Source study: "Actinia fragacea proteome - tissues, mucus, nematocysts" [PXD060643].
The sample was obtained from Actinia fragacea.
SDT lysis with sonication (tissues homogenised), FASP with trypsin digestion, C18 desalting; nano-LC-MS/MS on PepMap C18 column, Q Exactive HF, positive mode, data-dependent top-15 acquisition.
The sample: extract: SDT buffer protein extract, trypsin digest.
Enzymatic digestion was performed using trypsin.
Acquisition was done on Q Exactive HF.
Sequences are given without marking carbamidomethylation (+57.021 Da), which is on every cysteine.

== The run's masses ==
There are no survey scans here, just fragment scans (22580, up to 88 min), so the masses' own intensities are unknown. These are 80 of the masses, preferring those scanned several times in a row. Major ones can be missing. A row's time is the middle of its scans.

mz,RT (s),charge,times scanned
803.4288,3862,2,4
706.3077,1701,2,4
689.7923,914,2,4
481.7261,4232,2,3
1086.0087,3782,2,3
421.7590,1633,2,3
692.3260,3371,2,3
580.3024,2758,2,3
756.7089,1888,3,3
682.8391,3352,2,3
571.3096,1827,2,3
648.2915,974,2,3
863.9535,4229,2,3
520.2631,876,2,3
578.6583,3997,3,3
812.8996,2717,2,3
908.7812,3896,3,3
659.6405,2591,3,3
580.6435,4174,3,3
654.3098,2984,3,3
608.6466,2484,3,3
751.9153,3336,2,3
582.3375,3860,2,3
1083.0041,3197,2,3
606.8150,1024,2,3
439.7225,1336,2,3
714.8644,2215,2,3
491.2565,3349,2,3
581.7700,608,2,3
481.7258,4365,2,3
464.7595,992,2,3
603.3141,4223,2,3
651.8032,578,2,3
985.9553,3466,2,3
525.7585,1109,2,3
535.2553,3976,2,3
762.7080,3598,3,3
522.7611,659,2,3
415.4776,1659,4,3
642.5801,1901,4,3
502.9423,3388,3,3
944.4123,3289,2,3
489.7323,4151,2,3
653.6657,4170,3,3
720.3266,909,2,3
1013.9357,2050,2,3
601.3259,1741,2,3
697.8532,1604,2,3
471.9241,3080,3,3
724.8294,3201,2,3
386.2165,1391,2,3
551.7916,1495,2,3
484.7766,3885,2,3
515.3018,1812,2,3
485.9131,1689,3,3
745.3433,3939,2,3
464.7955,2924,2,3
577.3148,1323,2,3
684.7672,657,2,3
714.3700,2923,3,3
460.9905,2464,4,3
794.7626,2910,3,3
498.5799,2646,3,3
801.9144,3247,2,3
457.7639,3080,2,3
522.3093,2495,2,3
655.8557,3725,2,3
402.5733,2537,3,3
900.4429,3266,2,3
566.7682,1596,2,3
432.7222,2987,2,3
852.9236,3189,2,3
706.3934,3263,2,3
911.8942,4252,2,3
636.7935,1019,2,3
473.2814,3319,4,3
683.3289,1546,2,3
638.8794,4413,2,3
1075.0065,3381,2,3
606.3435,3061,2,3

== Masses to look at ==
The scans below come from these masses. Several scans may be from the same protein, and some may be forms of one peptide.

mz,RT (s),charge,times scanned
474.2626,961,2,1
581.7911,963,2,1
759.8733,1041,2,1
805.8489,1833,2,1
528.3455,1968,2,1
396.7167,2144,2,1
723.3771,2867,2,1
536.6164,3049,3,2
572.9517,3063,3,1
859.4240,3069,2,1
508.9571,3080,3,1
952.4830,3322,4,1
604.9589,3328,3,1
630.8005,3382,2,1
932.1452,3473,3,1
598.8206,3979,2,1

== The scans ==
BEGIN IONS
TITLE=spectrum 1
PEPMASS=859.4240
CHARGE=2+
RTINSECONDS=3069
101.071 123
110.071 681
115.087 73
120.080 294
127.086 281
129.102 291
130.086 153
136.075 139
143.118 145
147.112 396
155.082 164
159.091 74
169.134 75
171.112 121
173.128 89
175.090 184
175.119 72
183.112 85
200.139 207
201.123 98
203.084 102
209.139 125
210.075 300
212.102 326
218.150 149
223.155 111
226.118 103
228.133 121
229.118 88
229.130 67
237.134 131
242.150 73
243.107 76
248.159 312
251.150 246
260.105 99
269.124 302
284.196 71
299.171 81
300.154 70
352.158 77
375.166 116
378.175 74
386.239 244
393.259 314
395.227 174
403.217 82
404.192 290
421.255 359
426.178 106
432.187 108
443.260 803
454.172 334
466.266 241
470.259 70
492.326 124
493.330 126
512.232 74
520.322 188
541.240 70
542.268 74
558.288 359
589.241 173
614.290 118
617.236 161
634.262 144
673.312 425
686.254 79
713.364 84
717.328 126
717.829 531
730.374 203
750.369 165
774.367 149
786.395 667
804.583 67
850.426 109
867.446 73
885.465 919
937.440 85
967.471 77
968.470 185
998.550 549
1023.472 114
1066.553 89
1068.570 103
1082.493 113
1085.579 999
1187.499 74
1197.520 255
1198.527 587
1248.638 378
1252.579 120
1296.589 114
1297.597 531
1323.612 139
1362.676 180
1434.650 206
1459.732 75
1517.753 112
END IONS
Peak identities: y1 +K = 147.112, y2 +T = 248.159, y3 +F = 395.227, y4 +A = 466.266, y9 = 967.471, y10 +D = 1082.493, y11 +D = 1197.520, y12 +V = 1296.589, y13^2 +H = 717.328, b2 +GI = 171.112, b3 +L = 284.196, b4 +H = 421.255, b5 +V = 520.322, b7 +DD = 750.369, b10 +GES = 1023.472, y1-H2O = 129.102, y1-NH3 = 130.086, a2 = 143.118, a4 = 393.259, a5 = 492.326, int(LDA) = 300.154, int(HVD) = 352.158, immonium H = 110.071, immonium F = 120.080, y13^2 isotope = 717.829, y9 isotope = 968.470, y11 isotope = 1198.527, y12 isotope = 1297.597
Best hit: GILHVDDGESLDAFTK at M+1
P(correct): 0.99
Source protein: Lysosomal alpha-glucosidase-like (LOC116308764, A0A6P8J4W8, Actinia tenebrosa)

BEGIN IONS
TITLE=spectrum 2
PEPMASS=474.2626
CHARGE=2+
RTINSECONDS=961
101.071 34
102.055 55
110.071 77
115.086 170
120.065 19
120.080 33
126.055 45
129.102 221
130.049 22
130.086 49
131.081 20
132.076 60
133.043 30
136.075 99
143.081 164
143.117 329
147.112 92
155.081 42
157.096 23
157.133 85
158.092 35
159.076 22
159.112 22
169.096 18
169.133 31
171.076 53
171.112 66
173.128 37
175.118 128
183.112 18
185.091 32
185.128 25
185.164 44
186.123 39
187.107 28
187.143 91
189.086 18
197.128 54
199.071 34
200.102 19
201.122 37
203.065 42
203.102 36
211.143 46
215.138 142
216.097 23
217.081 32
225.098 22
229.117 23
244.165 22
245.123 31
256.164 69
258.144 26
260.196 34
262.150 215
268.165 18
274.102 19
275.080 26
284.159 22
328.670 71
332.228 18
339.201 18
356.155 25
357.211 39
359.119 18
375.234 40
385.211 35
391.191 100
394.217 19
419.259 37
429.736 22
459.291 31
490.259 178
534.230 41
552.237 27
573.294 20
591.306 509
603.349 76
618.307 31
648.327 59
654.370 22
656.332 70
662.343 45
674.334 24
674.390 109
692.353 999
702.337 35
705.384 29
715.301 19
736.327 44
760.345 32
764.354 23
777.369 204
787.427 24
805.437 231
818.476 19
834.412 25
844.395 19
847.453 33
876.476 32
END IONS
Peak identities: y1 +R = 175.118, y2 +S = 262.150, y3 +E = 391.191, y4 +V = 490.259, y5 +T = 591.306, y6 +T = 692.353, y7 +I = 805.437, y8 +A = 876.476, b2 +AA = 143.081, b3 +I = 256.164, b4 +T = 357.211, y1-NH3 = 158.092, y2-NH3 = 245.123, y5-H2O = 573.294, y7-H2O = 787.427, y7-H2O^2 = 394.217, y8-H2O^2 = 429.736, b4-H2O = 339.201, a2 = 115.086, int(AI-CO) = 157.133, int(TV-CO) = 173.128, int(TV-H2O) = 183.112, int(TT-H2O) = 185.091, int(AI) = 185.128, int(IT-CO) = 187.143, int(ES-CO) = 189.086, int(IT-H2O) = 197.128, int(ES-H2O) = 199.071, int(TV) = 201.122, int(TT) = 203.102, int(IT) = 215.138, int(ES) = 217.081, int(VE) = 229.117, immonium E = 102.055
Best hit: AAITTVESR
P(correct): 0.99
Source protein: Lysosomal alpha-glucosidase-like (LOC116308764, A0A6P8J4W8, Actinia tenebrosa)

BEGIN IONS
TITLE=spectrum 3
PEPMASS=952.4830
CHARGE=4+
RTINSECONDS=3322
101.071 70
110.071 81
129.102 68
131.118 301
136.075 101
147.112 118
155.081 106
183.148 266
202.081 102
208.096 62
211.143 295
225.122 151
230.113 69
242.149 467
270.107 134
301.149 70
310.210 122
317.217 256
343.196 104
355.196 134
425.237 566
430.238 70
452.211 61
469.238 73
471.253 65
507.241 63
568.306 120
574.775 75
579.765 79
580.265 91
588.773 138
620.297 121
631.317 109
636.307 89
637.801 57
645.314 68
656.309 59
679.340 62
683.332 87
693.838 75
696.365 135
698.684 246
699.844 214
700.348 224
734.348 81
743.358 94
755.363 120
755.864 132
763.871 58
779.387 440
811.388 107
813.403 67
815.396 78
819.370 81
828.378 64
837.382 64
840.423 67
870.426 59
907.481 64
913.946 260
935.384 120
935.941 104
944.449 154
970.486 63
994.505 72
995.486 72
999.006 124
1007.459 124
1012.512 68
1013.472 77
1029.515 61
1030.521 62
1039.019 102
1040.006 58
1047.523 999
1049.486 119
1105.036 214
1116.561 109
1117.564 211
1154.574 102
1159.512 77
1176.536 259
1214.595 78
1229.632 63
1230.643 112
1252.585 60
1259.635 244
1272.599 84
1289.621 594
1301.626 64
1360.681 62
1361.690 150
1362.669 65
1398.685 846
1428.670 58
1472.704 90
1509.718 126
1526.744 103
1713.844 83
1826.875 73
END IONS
Peak identities: y1 +K = 147.112, y3 +GL = 317.217, y7 = 779.387, y8 +K = 907.481, y11 +GSY = 1214.595, y12 +S = 1301.626, y13 +P = 1398.685, y13^2 = 699.844, y14 +Q = 1526.744, y14^2 = 763.871, y15^2 +V = 813.403, y16^2 +N = 870.426, y17 +S = 1826.875, y17^2 = 913.946, y18^2 +I = 970.486, y19^2 +G = 999.006, y20^2 +P = 1047.523, y20^3 = 698.684, y21^2 +D = 1105.036, y22^2 +V = 1154.574, y24^2 +PI = 1259.635, b2 +LQ = 242.149, b3 +T = 343.196, b4 +Q = 471.253, b8 = 1013.472, b8^2 = 507.241, b9 +Y = 1176.536, b9^2 = 588.773, b10 +I = 1289.621, b10^2 = 645.314, b11^2 +P = 693.838, b14 +IVD = 1713.844, y1-H2O = 129.102, y14-NH3 = 1509.718, y14-NH3^2 = 755.363, y20-NH3^2 = 1039.019, b2-NH3 = 225.122, b9-NH3 = 1159.512, b9-H2O^2 = 579.765, b9-NH3^2 = 580.265, b10-NH3 = 1272.599, b10-H2O^2 = 636.307, int(PG) = 155.081, int(IP-CO) = 183.148, int(SN) = 202.081, int(IP) = 211.143, int(QT) = 230.113, int(DPG) = 270.107, int(SNV) = 301.149, int(PIV) = 310.210, int(PGIS) = 355.196, int(PIVD) = 425.237, int(PGISN) = 469.238, int(PGISNV) = 568.306, int(PSGSYK) = 620.297, immonium Q = 101.071, immonium H = 110.071, immonium Y = 136.075, y13^2 isotope = 700.348, y14-NH3^2 isotope = 755.864
Best hit: LQTQYNQHYIPIVDPGISNVQPSGSYKPYSDGLK
P(correct): 0.99
Source protein: Lysosomal alpha-glucosidase-like (LOC116308764, A0A6P8J4W8, Actinia tenebrosa)

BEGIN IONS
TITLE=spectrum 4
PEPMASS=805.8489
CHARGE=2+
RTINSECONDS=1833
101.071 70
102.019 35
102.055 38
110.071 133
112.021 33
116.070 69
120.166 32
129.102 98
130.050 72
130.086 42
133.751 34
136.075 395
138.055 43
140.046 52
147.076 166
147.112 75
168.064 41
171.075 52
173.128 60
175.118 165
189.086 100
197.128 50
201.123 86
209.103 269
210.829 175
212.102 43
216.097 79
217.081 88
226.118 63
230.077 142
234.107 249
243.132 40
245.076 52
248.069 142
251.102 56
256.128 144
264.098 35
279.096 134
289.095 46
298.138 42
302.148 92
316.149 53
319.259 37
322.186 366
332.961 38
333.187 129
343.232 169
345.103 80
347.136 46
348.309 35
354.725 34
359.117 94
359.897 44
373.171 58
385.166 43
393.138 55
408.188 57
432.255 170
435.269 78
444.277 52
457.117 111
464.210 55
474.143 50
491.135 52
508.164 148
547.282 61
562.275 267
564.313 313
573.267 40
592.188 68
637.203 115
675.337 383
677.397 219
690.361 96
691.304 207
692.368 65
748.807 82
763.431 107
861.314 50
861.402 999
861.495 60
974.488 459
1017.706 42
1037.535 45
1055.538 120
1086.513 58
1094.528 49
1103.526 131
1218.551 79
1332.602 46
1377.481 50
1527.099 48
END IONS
Peak identities: y1 +R = 175.118, y3 +SA = 333.187, y4 +V = 432.255, y5 +D = 547.282, y7 +GA = 675.337, y9 +GE = 861.402, y10 +L = 974.488, y11 +E = 1103.526, y12 +D = 1218.551, y13 +N = 1332.602, b2 +YD = 279.096, b3 +N = 393.138, b4 +D = 508.164, b5 +E = 637.203, y11-NH3 = 1086.513, b4-NH3 = 491.135, a2 = 251.102, int(DND) = 345.103, int(NDE) = 359.117, int(ADVS) = 373.171, int(DNDE) = 474.143, immonium E = 102.055, immonium Y = 136.075
Best hit: YDNDELGEGADVSAR
P(correct): 0.99
Source protein: Uncharacterized protein LOC116293369 (LOC116293369, A0A6P8HJT9, Actinia tenebrosa)

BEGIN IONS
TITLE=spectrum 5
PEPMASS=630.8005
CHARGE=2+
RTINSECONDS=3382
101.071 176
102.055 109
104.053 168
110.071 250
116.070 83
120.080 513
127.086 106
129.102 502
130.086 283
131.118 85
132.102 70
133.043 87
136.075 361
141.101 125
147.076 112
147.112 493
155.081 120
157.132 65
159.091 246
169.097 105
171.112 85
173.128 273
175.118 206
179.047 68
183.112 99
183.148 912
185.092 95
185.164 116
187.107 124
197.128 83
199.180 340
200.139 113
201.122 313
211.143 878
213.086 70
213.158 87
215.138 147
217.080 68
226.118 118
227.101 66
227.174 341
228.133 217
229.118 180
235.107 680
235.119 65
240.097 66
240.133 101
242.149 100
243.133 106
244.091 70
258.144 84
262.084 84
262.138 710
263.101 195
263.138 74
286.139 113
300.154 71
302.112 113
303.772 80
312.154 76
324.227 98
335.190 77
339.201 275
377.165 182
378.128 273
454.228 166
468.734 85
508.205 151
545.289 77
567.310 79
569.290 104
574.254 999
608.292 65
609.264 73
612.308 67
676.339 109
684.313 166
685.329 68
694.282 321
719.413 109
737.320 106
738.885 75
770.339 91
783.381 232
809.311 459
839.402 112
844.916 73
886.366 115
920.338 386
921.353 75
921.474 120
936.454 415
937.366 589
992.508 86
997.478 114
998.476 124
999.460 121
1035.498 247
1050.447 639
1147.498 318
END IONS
Peak identities: y1 +K = 147.112, y2 +D = 262.138, y3 +D = 377.165, y4 +M = 508.205, y5 +W = 694.282, y6 +D = 809.311, y7 +Q = 937.366, y8 +L = 1050.447, y9 +P = 1147.498, y9^2 = 574.254, b2 +LP = 211.143, b3 +L = 324.227, b5 +QD = 567.310, b8 +WMD = 999.460, y1-H2O = 129.102, y1-NH3 = 130.086, y7-NH3 = 920.338, a2 = 183.148, int(LQ) = 242.149, int(QD) = 244.091, int(DW) = 302.112, int(PLQ) = 339.201, int(PLQD) = 454.228, immonium Q = 101.071, immonium M = 104.053, immonium W = 159.091
Best hit: LPLQDWMDDK
P(correct): 0.99
Source protein: Endothelin-converting enzyme 1-like (LOC116297527, A0A6P8I268, Actinia tenebrosa)

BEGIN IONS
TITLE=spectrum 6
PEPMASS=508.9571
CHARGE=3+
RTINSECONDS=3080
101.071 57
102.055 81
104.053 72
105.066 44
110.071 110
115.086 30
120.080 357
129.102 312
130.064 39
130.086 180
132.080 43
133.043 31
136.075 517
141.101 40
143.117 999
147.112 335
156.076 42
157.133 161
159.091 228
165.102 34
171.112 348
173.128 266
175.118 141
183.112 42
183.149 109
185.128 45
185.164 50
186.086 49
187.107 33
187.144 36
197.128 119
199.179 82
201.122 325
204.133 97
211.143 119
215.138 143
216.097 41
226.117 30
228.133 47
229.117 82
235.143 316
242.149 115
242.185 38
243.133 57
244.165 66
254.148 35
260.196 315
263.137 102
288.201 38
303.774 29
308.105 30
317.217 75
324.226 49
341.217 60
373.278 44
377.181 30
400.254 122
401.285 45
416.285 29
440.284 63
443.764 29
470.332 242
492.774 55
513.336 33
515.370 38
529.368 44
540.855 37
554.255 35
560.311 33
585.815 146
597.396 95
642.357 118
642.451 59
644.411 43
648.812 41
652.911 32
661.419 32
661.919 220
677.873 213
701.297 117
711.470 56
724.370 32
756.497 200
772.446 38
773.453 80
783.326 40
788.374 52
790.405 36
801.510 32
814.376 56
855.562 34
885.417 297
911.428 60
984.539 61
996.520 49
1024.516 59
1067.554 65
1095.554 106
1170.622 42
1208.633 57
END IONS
Peak identities: y1 +K = 147.112, y2 +L = 260.196, y3 +I = 373.278, y3^2 = 187.144, y4 +P = 470.332, y8 = 984.539, y8^2 = 492.774, y9 +W = 1170.622, y9^2 = 585.815, y10^2 +L = 642.357, y11^2 +A = 677.873, b2 +GL = 171.112, b3 +A = 242.149, y1-H2O = 129.102, y1-NH3 = 130.086, y2-H2O = 242.185, a2 = 143.117, int(PIL) = 324.226, immonium E = 102.055, immonium W = 159.091
Best hit: GLALWNERDPILK
P(correct): 0.99
Source protein: Uncharacterized protein YMR196W-like isoform X1 (LOC116293963, A0A6P8HXD4, Actinia tenebrosa)

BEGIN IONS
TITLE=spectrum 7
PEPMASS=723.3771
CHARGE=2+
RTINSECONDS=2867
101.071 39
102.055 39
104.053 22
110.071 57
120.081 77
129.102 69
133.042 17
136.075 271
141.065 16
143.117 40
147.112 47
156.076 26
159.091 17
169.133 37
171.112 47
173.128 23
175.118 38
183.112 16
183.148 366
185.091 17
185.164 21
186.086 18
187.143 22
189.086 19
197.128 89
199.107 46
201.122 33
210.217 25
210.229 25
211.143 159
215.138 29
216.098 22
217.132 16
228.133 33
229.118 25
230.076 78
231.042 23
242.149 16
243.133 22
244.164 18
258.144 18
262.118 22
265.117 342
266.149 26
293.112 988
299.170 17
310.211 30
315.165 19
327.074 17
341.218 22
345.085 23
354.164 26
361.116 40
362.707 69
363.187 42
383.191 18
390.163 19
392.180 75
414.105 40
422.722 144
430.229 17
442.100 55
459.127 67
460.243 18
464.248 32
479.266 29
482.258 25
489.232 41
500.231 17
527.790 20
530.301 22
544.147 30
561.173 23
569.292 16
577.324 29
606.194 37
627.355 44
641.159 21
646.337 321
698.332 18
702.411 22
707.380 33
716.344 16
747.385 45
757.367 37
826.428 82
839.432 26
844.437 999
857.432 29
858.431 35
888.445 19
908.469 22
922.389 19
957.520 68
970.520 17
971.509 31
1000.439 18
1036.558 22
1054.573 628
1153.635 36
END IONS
Peak identities: y1 +K = 147.112, y3 +SE = 363.187, y6 +PSV = 646.337, y7 +T = 747.385, y8 +P = 844.437, y8^2 = 422.722, y9 +I = 957.520, y9^2 = 479.266, y10 +P = 1054.573, y10^2 = 527.790, y11 +V = 1153.635, y11^2 = 577.324, b2 +YE = 293.112, b3 +V = 392.180, b4 +P = 489.232, y1-H2O = 129.102, y2-H2O = 258.144, y8-H2O = 826.428, y10-H2O = 1036.558, a2 = 265.117, int(VP-CO) = 169.133, int(PT-CO) = 171.112, int(PI-CO) = 183.148, int(PS) = 185.091, int(VP) = 197.128, int(PT) = 199.107, int(EV-CO) = 201.122, int(PI) = 211.143, int(EV) = 229.118, int(VPI) = 310.211, int(PTPS) = 383.191, int(PTPSV) = 482.258, int(PSVSE) = 500.231, int(PTPSVS) = 569.292, immonium E = 102.055, immonium Y = 136.075
Best hit: YEVPIPTPSVSEK
P(correct): 0.99
Source protein: Lysosomal alpha-glucosidase-like (LOC116308764, A0A6P8J4W8, Actinia tenebrosa)

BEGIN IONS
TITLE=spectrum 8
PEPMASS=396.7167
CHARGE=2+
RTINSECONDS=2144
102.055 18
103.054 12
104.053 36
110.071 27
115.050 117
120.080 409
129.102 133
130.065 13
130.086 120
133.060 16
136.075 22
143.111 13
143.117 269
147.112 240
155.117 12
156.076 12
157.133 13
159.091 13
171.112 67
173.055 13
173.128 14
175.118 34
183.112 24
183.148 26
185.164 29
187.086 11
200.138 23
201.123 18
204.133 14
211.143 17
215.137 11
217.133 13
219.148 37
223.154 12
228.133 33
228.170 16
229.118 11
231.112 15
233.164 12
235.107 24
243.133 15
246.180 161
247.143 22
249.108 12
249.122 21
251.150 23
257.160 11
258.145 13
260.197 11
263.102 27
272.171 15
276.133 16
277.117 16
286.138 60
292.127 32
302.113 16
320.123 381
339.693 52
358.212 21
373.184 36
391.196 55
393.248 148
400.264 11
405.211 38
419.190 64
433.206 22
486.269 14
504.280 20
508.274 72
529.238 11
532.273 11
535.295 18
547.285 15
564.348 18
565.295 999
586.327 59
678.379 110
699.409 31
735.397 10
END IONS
Peak identities: y1 +K = 147.112, y2 +V = 246.180, y3 +F = 393.248, y4 +D = 508.274, y5 +G = 565.295, y6 +L = 678.379, y6^2 = 339.693, y7 +G = 735.397, b2 +GG = 115.050, b3 +L = 228.133, y1-H2O = 129.102, y1-NH3 = 130.086, y2-H2O = 228.170, y5-H2O = 547.285, b6-H2O = 529.238, a3 = 200.138, int(GL-CO) = 143.117, int(GL) = 171.112, int(GD) = 173.055, int(FV-CO) = 219.148, int(DF-CO) = 235.107, int(FV) = 247.143, int(DF) = 263.102, int(LGD) = 286.138, int(GDF) = 320.123, int(GDFV) = 419.190, int(LGDF) = 433.206, immonium F = 120.080
Best hit: GGLGDFVK
P(correct): 0.99
Source protein: Lysosomal alpha-glucosidase-like (LOC116308764, A0A6P8J4W8, Actinia tenebrosa)

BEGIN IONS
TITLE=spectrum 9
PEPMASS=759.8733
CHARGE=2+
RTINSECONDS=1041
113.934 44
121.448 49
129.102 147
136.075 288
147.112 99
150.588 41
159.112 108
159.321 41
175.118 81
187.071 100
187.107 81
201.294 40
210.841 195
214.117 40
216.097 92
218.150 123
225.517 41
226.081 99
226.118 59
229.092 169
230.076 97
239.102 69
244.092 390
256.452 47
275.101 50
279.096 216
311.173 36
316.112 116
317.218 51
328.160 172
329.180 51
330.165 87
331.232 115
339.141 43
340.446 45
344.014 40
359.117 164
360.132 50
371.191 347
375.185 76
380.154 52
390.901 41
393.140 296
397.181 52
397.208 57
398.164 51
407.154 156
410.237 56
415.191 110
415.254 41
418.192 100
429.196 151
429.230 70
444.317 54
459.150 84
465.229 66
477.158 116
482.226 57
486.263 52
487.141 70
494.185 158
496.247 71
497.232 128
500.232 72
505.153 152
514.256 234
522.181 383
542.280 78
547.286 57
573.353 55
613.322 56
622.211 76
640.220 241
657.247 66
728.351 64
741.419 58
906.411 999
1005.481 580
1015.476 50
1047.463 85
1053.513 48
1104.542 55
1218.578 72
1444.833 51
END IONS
Peak identities: y1 +K = 147.112, y5 = 465.229, y9 = 906.411, y10 +V = 1005.481, y11 +V = 1104.542, y12 +N = 1218.578, b2 +SV = 187.107, b4 +NN = 415.191, b5 +V = 514.256, b6 +V = 613.322, y1-H2O = 129.102, b4-H2O = 397.181, b4-NH3 = 398.164, b5-H2O = 496.247, b5-NH3 = 497.232, a2 = 159.112, a5 = 486.263, int(VNN) = 328.160, int(NVVP) = 410.237
Best hit: SVNNVVPSQEGSSSK
P(correct): 0.99
Source protein: Heat shock 70 kDa protein 4-like isoform X1 (LOC116299018, A0A6P8I4K5, Actinia tenebrosa)

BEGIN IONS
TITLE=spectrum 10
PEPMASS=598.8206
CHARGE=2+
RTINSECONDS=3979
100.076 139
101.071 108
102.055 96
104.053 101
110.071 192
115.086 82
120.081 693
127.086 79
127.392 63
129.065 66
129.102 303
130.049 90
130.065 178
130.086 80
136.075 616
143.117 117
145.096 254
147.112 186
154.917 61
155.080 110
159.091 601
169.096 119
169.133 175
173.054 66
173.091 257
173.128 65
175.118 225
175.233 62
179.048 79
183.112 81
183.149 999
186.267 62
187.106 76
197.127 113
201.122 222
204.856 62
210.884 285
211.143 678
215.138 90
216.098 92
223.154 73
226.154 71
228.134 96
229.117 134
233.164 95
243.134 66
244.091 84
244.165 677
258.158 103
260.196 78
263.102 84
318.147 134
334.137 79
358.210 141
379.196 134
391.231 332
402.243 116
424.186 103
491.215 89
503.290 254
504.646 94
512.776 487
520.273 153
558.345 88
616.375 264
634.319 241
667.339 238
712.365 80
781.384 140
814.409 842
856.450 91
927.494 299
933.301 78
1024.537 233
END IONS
Peak identities: y1 +K = 147.112, y2 +P = 244.165, y3 +F = 391.231, y4 +E = 520.273, y5 +F = 667.339, y6 +F = 814.409, y7 +L = 927.494, y8 +P = 1024.537, y8^2 = 512.776, b2 +AT = 173.091, y1-H2O = 129.102, y1-NH3 = 130.086, y2-H2O = 226.154, b2-H2O = 155.080, a2 = 145.096, int(PLF) = 358.210, int(FFE) = 424.186, int(PLFFE) = 634.319, int(PLFFEF) = 781.384, immonium E = 102.055, immonium F = 120.081
Best hit: ATPLFFEFPK
P(correct): 0.99
Source protein: Lysosomal alpha-glucosidase-like (LOC116308764, A0A6P8J4W8, Actinia tenebrosa)

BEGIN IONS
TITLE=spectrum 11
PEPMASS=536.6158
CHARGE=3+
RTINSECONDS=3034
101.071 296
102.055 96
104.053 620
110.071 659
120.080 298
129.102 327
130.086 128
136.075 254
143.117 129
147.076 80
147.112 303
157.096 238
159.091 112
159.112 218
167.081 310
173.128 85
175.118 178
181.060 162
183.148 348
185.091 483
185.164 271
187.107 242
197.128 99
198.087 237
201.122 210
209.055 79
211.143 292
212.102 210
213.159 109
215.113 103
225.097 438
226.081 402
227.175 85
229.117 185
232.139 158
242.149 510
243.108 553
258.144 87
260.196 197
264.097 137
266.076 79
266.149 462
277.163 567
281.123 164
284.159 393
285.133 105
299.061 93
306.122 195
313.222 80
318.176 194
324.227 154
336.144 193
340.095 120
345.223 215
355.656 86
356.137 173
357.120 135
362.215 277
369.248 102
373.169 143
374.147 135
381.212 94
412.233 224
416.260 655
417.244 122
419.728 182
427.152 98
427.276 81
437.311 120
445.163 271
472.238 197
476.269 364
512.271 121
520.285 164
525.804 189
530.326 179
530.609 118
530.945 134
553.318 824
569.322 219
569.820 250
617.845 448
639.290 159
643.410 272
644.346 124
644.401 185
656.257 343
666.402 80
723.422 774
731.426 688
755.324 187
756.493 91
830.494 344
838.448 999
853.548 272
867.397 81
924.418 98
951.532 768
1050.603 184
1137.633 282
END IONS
Peak identities: y1 +R = 175.118, y2 +G = 232.139, y3 +L = 345.223, y4 +A = 416.260, y5 +H = 553.318, y5^2 = 277.163, y6 +I = 666.402, y7 +G = 723.422, y7^2 = 362.215, y8 +D = 838.448, y8^2 = 419.728, y9 +I = 951.532, y9^2 = 476.269, y10 +V = 1050.603, y10^2 = 525.804, y11 +S = 1137.633, y11^2 = 569.322, y12^2 +P = 617.845, y12^3 = 412.233, b2 +QN = 243.108, b3 +M = 374.147, b2-H2O = 225.097, b2-NH3 = 226.081, b3-H2O = 356.137, b3-NH3 = 357.120, b6-H2O = 639.290, b8-H2O = 867.397, b9-H2O = 924.418, a1 = 101.071, a2 = 215.113, p-H2O^3 = 530.609, int(PS-CO) = 157.096, int(SV-CO) = 159.112, int(PS-H2O) = 167.081, int(PS) = 185.091, int(VI-CO) = 185.164, int(SV) = 187.107, int(ID-CO) = 201.122, int(VI) = 213.159, int(ID) = 229.117, int(ALG) = 242.149, int(PSV-H2O) = 266.149, int(PSV) = 284.159, int(PSVID) = 512.271, immonium M = 104.053, immonium H = 110.071, p-H2O^3 isotope = 530.945, y11^2 isotope = 569.820
Best hit: QNMPSVIDGIHALGR
P(correct): 0.99
Source protein: Transgelin-3-like (LOC116290246, A0A6P8H9H3, Actinia tenebrosa)

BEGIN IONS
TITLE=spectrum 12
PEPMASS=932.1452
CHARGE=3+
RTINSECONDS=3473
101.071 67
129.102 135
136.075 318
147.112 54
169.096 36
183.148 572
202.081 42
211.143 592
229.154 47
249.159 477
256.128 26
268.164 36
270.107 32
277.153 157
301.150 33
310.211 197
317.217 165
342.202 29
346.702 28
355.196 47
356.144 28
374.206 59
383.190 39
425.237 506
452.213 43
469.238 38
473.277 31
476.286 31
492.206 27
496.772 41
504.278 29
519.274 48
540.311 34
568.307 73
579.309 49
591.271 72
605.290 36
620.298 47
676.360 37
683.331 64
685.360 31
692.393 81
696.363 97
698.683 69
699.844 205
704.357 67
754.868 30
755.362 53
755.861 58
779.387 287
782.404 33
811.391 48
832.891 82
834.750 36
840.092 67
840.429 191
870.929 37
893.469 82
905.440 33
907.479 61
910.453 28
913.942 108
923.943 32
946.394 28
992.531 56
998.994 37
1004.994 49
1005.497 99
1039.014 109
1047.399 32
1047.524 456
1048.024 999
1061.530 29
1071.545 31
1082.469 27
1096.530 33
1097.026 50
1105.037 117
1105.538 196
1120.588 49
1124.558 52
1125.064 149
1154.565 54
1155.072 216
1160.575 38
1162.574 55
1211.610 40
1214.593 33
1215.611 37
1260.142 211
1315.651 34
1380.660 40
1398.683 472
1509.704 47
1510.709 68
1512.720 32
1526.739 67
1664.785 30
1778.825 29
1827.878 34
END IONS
Against scan 3, the neutral mass is about 1012.49 Da lighter. Recurring here: scan 3's y13, y13^2, y14, y17^2, y19^2, y20^2, y21^2 and y22^2.
Peak identities: y1 +K = 147.112, y3 +GL = 317.217, y5 +SD = 519.274, y7 +PY = 779.387, y8 +K = 907.479, y11 +GSY = 1214.593, y13 +PS = 1398.683, y13^2 = 699.844, y14 +Q = 1526.739, y17^2 +SNV = 913.942, y19^2 +GI = 998.994, y20^2 +P = 1047.524, y21^2 +D = 1105.037, y22^2 +V = 1154.565, y24^3 +PI = 840.092, b2 +YI = 277.153, b3 +P = 374.206, y1-H2O = 129.102, y13-H2O = 1380.660, y14-NH3 = 1509.704, y14-H2O^2 = 754.868, y14-NH3^2 = 755.362, y17-NH3^2 = 905.440, y20-NH3^2 = 1039.014, y21-NH3^2 = 1096.530, b25-H2O^2 = 1315.651, a2 = 249.159, int(PGI) = 268.164, int(DPG) = 270.107, int(SNV) = 301.150, int(PIV) = 310.211, int(PGIS) = 355.196, int(DPGI) = 383.190, int(PIVD) = 425.237, int(PGISN) = 469.238, int(PSGSY) = 492.206, int(PGISNV) = 568.307, int(PIVDPG) = 579.309, int(PSGSYK) = 620.298, immonium Q = 101.071, immonium Y = 136.075, y14-NH3^2 isotope = 755.861, y24^3 isotope = 840.429, y20^2 isotope = 1048.024, y21-NH3^2 isotope = 1097.026, y21^2 isotope = 1105.538, y14-NH3 isotope = 1510.709
Best hit: YIPIVDPGISNVQPSGSYKPYSDGLK
P(correct): 0.99
Source protein: Lysosomal alpha-glucosidase-like (LOC116308764, A0A6P8J4W8, Actinia tenebrosa)

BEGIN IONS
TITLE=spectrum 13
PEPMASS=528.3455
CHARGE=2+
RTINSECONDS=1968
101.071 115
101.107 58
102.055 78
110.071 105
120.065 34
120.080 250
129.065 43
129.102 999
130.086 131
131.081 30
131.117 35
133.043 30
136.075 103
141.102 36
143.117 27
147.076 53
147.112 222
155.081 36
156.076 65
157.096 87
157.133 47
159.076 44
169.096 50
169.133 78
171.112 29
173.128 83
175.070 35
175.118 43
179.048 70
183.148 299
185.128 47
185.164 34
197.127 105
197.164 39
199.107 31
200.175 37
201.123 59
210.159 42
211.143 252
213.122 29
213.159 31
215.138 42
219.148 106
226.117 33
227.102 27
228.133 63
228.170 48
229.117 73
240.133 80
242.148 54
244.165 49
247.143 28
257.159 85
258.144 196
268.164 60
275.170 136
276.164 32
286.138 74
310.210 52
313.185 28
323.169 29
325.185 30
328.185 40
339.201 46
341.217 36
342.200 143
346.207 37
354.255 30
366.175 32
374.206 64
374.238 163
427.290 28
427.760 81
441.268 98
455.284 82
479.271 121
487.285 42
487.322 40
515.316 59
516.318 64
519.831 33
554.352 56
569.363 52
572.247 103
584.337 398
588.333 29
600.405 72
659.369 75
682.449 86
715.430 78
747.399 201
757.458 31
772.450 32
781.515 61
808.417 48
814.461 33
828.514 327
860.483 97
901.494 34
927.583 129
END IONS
Peak identities: y1 +K = 147.112, y2 +Q = 275.170, y3 +V = 374.238, y4 +I = 487.322, y4^2 = 244.165, y5 +L = 600.405, y6 +D = 715.430, y7 +L = 828.514, y8 +V = 927.583, b2 +KV = 228.170, b5 +LDL = 569.363, b6 +I = 682.449, b7 +V = 781.515, y1-H2O = 129.102, y1-NH3 = 130.086, y2-H2O = 257.159, y2-NH3 = 258.144, b2-H2O = 210.159, b2-NH3 = 211.143, a1 = 101.107, a2 = 200.175, p-NH3^2 = 519.831, int(VLD) = 328.185, int(IVQ) = 341.217, int(LDL) = 342.200, int(VLDL) = 441.268, int(LDLI) = 455.284, immonium Q = 101.071
Best hit: KVLDLIVQK
P(correct): 0.99
Source protein: Heat shock 70 kDa protein 4-like isoform X1 (LOC116299018, A0A6P8I4K5, Actinia tenebrosa)

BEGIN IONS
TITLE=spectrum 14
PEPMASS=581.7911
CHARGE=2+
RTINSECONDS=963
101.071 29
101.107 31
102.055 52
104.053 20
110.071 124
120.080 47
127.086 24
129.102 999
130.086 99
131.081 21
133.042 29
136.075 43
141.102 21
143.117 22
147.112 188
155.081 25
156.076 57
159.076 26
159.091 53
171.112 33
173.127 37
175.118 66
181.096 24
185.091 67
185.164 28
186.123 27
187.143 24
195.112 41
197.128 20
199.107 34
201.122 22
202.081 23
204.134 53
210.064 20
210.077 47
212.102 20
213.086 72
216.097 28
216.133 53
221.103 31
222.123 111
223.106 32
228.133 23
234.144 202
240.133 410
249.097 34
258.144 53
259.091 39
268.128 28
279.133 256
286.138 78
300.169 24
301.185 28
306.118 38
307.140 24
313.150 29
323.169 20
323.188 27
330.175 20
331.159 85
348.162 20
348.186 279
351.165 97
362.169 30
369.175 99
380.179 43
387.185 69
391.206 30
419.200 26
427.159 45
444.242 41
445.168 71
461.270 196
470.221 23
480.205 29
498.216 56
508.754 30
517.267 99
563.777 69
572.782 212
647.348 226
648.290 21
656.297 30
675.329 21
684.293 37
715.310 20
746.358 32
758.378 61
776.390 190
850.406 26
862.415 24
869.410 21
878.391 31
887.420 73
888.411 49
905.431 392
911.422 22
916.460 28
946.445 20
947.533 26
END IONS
Peak identities: no ion series assigned
Best hit: no reliable match

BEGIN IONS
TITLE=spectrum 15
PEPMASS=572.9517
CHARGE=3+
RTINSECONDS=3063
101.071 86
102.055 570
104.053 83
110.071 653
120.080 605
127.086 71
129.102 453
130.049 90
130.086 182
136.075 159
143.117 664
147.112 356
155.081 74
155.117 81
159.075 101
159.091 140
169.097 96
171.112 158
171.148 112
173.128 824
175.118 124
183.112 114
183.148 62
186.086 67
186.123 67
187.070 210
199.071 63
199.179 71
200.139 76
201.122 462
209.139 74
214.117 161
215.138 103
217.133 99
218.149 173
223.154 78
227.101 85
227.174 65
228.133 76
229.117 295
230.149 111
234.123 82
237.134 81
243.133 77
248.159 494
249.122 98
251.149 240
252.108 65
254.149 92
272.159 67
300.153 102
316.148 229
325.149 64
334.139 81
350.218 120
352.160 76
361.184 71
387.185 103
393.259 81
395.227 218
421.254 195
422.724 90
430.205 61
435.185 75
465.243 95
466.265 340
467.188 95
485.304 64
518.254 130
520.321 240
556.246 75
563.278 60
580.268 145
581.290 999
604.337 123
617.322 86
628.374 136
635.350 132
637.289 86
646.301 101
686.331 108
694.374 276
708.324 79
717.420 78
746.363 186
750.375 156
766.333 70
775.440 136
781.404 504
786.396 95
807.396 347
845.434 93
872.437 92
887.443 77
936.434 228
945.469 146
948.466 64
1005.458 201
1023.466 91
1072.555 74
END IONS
Peak identities: y1 +K = 147.112, y2 +T = 248.159, y3 +F = 395.227, y4 +A = 466.265, y5 +D = 581.290, y6 +L = 694.374, y7 +S = 781.404, b2 +GI = 171.112, b4 +LH = 421.254, b5 +V = 520.321, b6 +D = 635.350, b7 +D = 750.375, b8 +G = 807.396, b9 +E = 936.434, b10 +S = 1023.466, y1-H2O = 129.102, y1-NH3 = 130.086, y2-H2O = 230.149, y5-H2O = 563.278, y13-H2O^2 = 708.324, b10-H2O = 1005.458, a2 = 143.117, a4 = 393.259, int(GE-CO) = 159.075, int(SL-CO) = 173.128, int(SL-H2O) = 183.112, int(GE) = 187.070, int(IL-CO) = 199.179, int(SL) = 201.122, int(HV-CO) = 209.139, int(LH-CO) = 223.154, int(IL) = 227.174, int(LD) = 229.117, int(HV) = 237.134, int(FT) = 249.122, int(LH) = 251.149, int(LDA) = 300.153, int(SLD) = 316.148, int(DAF) = 334.139, int(LHV) = 350.218, int(HVD) = 352.160, int(GESL) = 387.185, int(DAFT) = 435.185, int(LHVD) = 465.243, int(HVDD) = 467.188, immonium E = 102.055, immonium H = 110.071, immonium F = 120.080
Best hit: GILHVDDGESLDAFTK
P(correct): 0.99
Source protein: Lysosomal alpha-glucosidase-like (LOC116308764, A0A6P8J4W8, Actinia tenebrosa)

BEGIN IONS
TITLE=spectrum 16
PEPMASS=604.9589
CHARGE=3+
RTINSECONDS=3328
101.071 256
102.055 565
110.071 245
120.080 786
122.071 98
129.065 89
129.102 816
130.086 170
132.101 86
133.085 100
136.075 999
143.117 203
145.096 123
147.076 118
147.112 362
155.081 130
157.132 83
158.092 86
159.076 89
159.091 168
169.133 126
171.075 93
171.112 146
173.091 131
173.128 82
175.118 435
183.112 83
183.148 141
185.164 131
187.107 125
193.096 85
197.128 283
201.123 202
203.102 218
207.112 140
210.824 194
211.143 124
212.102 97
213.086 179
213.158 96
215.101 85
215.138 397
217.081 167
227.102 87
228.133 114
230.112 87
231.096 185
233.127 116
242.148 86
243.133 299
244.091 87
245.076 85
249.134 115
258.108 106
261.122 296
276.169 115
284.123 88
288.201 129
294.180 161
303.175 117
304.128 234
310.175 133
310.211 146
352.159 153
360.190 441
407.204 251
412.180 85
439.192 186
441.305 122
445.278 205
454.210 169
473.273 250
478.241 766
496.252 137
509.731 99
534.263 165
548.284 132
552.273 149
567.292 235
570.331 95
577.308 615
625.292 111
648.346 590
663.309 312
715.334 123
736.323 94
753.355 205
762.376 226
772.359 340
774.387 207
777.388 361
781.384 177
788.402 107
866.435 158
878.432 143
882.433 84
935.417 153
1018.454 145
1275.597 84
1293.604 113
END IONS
Peak identities: y1 +R = 175.118, y3 +TM = 407.204, y4 +A = 478.241, y5 +V = 577.308, y6 +A = 648.346, y7 +E = 777.388, y8 +T = 878.432, b2 +DV = 215.101, b3 +H = 352.159, b4 +S = 439.192, b5 +L = 552.273, b6 +Y = 715.334, b7 +G = 772.359, b8 +Y = 935.417, y1-NH3 = 158.092, b5-H2O = 534.263, b9-H2O = 1018.454, b9-H2O^2 = 509.731, a2 = 187.107, int(AVA) = 242.148, immonium E = 102.055, immonium H = 110.071, immonium Y = 136.075
Best hit: DVHSLYGYTEAVATMR
P(correct): 0.99
Source protein: Lysosomal alpha-glucosidase-like (LOC116308764, A0A6P8J4W8, Actinia tenebrosa)

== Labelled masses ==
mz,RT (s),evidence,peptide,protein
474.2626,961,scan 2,AAITTVESR,Lysosomal alpha-glucosidase-like (A0A6P8J4W8)
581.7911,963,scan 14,unassigned,-
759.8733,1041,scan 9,SVNNVVPSQEGSSSK,Heat shock 70 kDa protein 4-like isoform X1 (A0A6P8I4K5)
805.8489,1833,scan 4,YDNDELGEGADVSAR,Uncharacterized protein LOC116293369 (A0A6P8HJT9)
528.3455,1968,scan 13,KVLDLIVQK,Heat shock 70 kDa protein 4-like isoform X1 (A0A6P8I4K5)
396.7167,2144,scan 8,GGLGDFVK,Lysosomal alpha-glucosidase-like (A0A6P8J4W8)
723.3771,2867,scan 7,YEVPIPTPSVSEK,Lysosomal alpha-glucosidase-like (A0A6P8J4W8)
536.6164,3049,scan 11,QNMPSVIDGIHALGR,Transgelin-3-like (A0A6P8H9H3)
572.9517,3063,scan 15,GILHVDDGESLDAFTK,Lysosomal alpha-glucosidase-like (A0A6P8J4W8)
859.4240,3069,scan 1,GILHVDDGESLDAFTK at M+1,Lysosomal alpha-glucosidase-like (A0A6P8J4W8)
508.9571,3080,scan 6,GLALWNERDPILK,Uncharacterized protein YMR196W-like isoform X1 (A0A6P8HXD4)
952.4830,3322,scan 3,LQTQYNQHYIPIVDPGISNVQPSGSYKPYSDGLK,Lysosomal alpha-glucosidase-like (A0A6P8J4W8)
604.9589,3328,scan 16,DVHSLYGYTEAVATMR,Lysosomal alpha-glucosidase-like (A0A6P8J4W8)
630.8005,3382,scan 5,LPLQDWMDDK,Endothelin-converting enzyme 1-like (A0A6P8I268)
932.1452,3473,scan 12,YIPIVDPGISNVQPSGSYKPYSDGLK,Lysosomal alpha-glucosidase-like (A0A6P8J4W8)
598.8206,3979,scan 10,ATPLFFEFPK,Lysosomal alpha-glucosidase-like (A0A6P8J4W8)

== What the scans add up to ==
- Scans 1, 2, 3, 7, 8, 10, 12, 15 and 16: 8 peptides of Lysosomal alpha-glucosidase-like (LOC116308764, A0A6P8J4W8, Actinia tenebrosa). These scans cover residues 149-161, 382-389, 391-424, 531-546, 685-694, 777-785 and 805-820 of its 905 residues.
- Scans 9 and 13: 2 peptides of Heat shock 70 kDa protein 4-like isoform X1 (LOC116299018, A0A6P8I4K5, Actinia tenebrosa). These scans cover residues 461-475 and 713-721 of its 843 residues.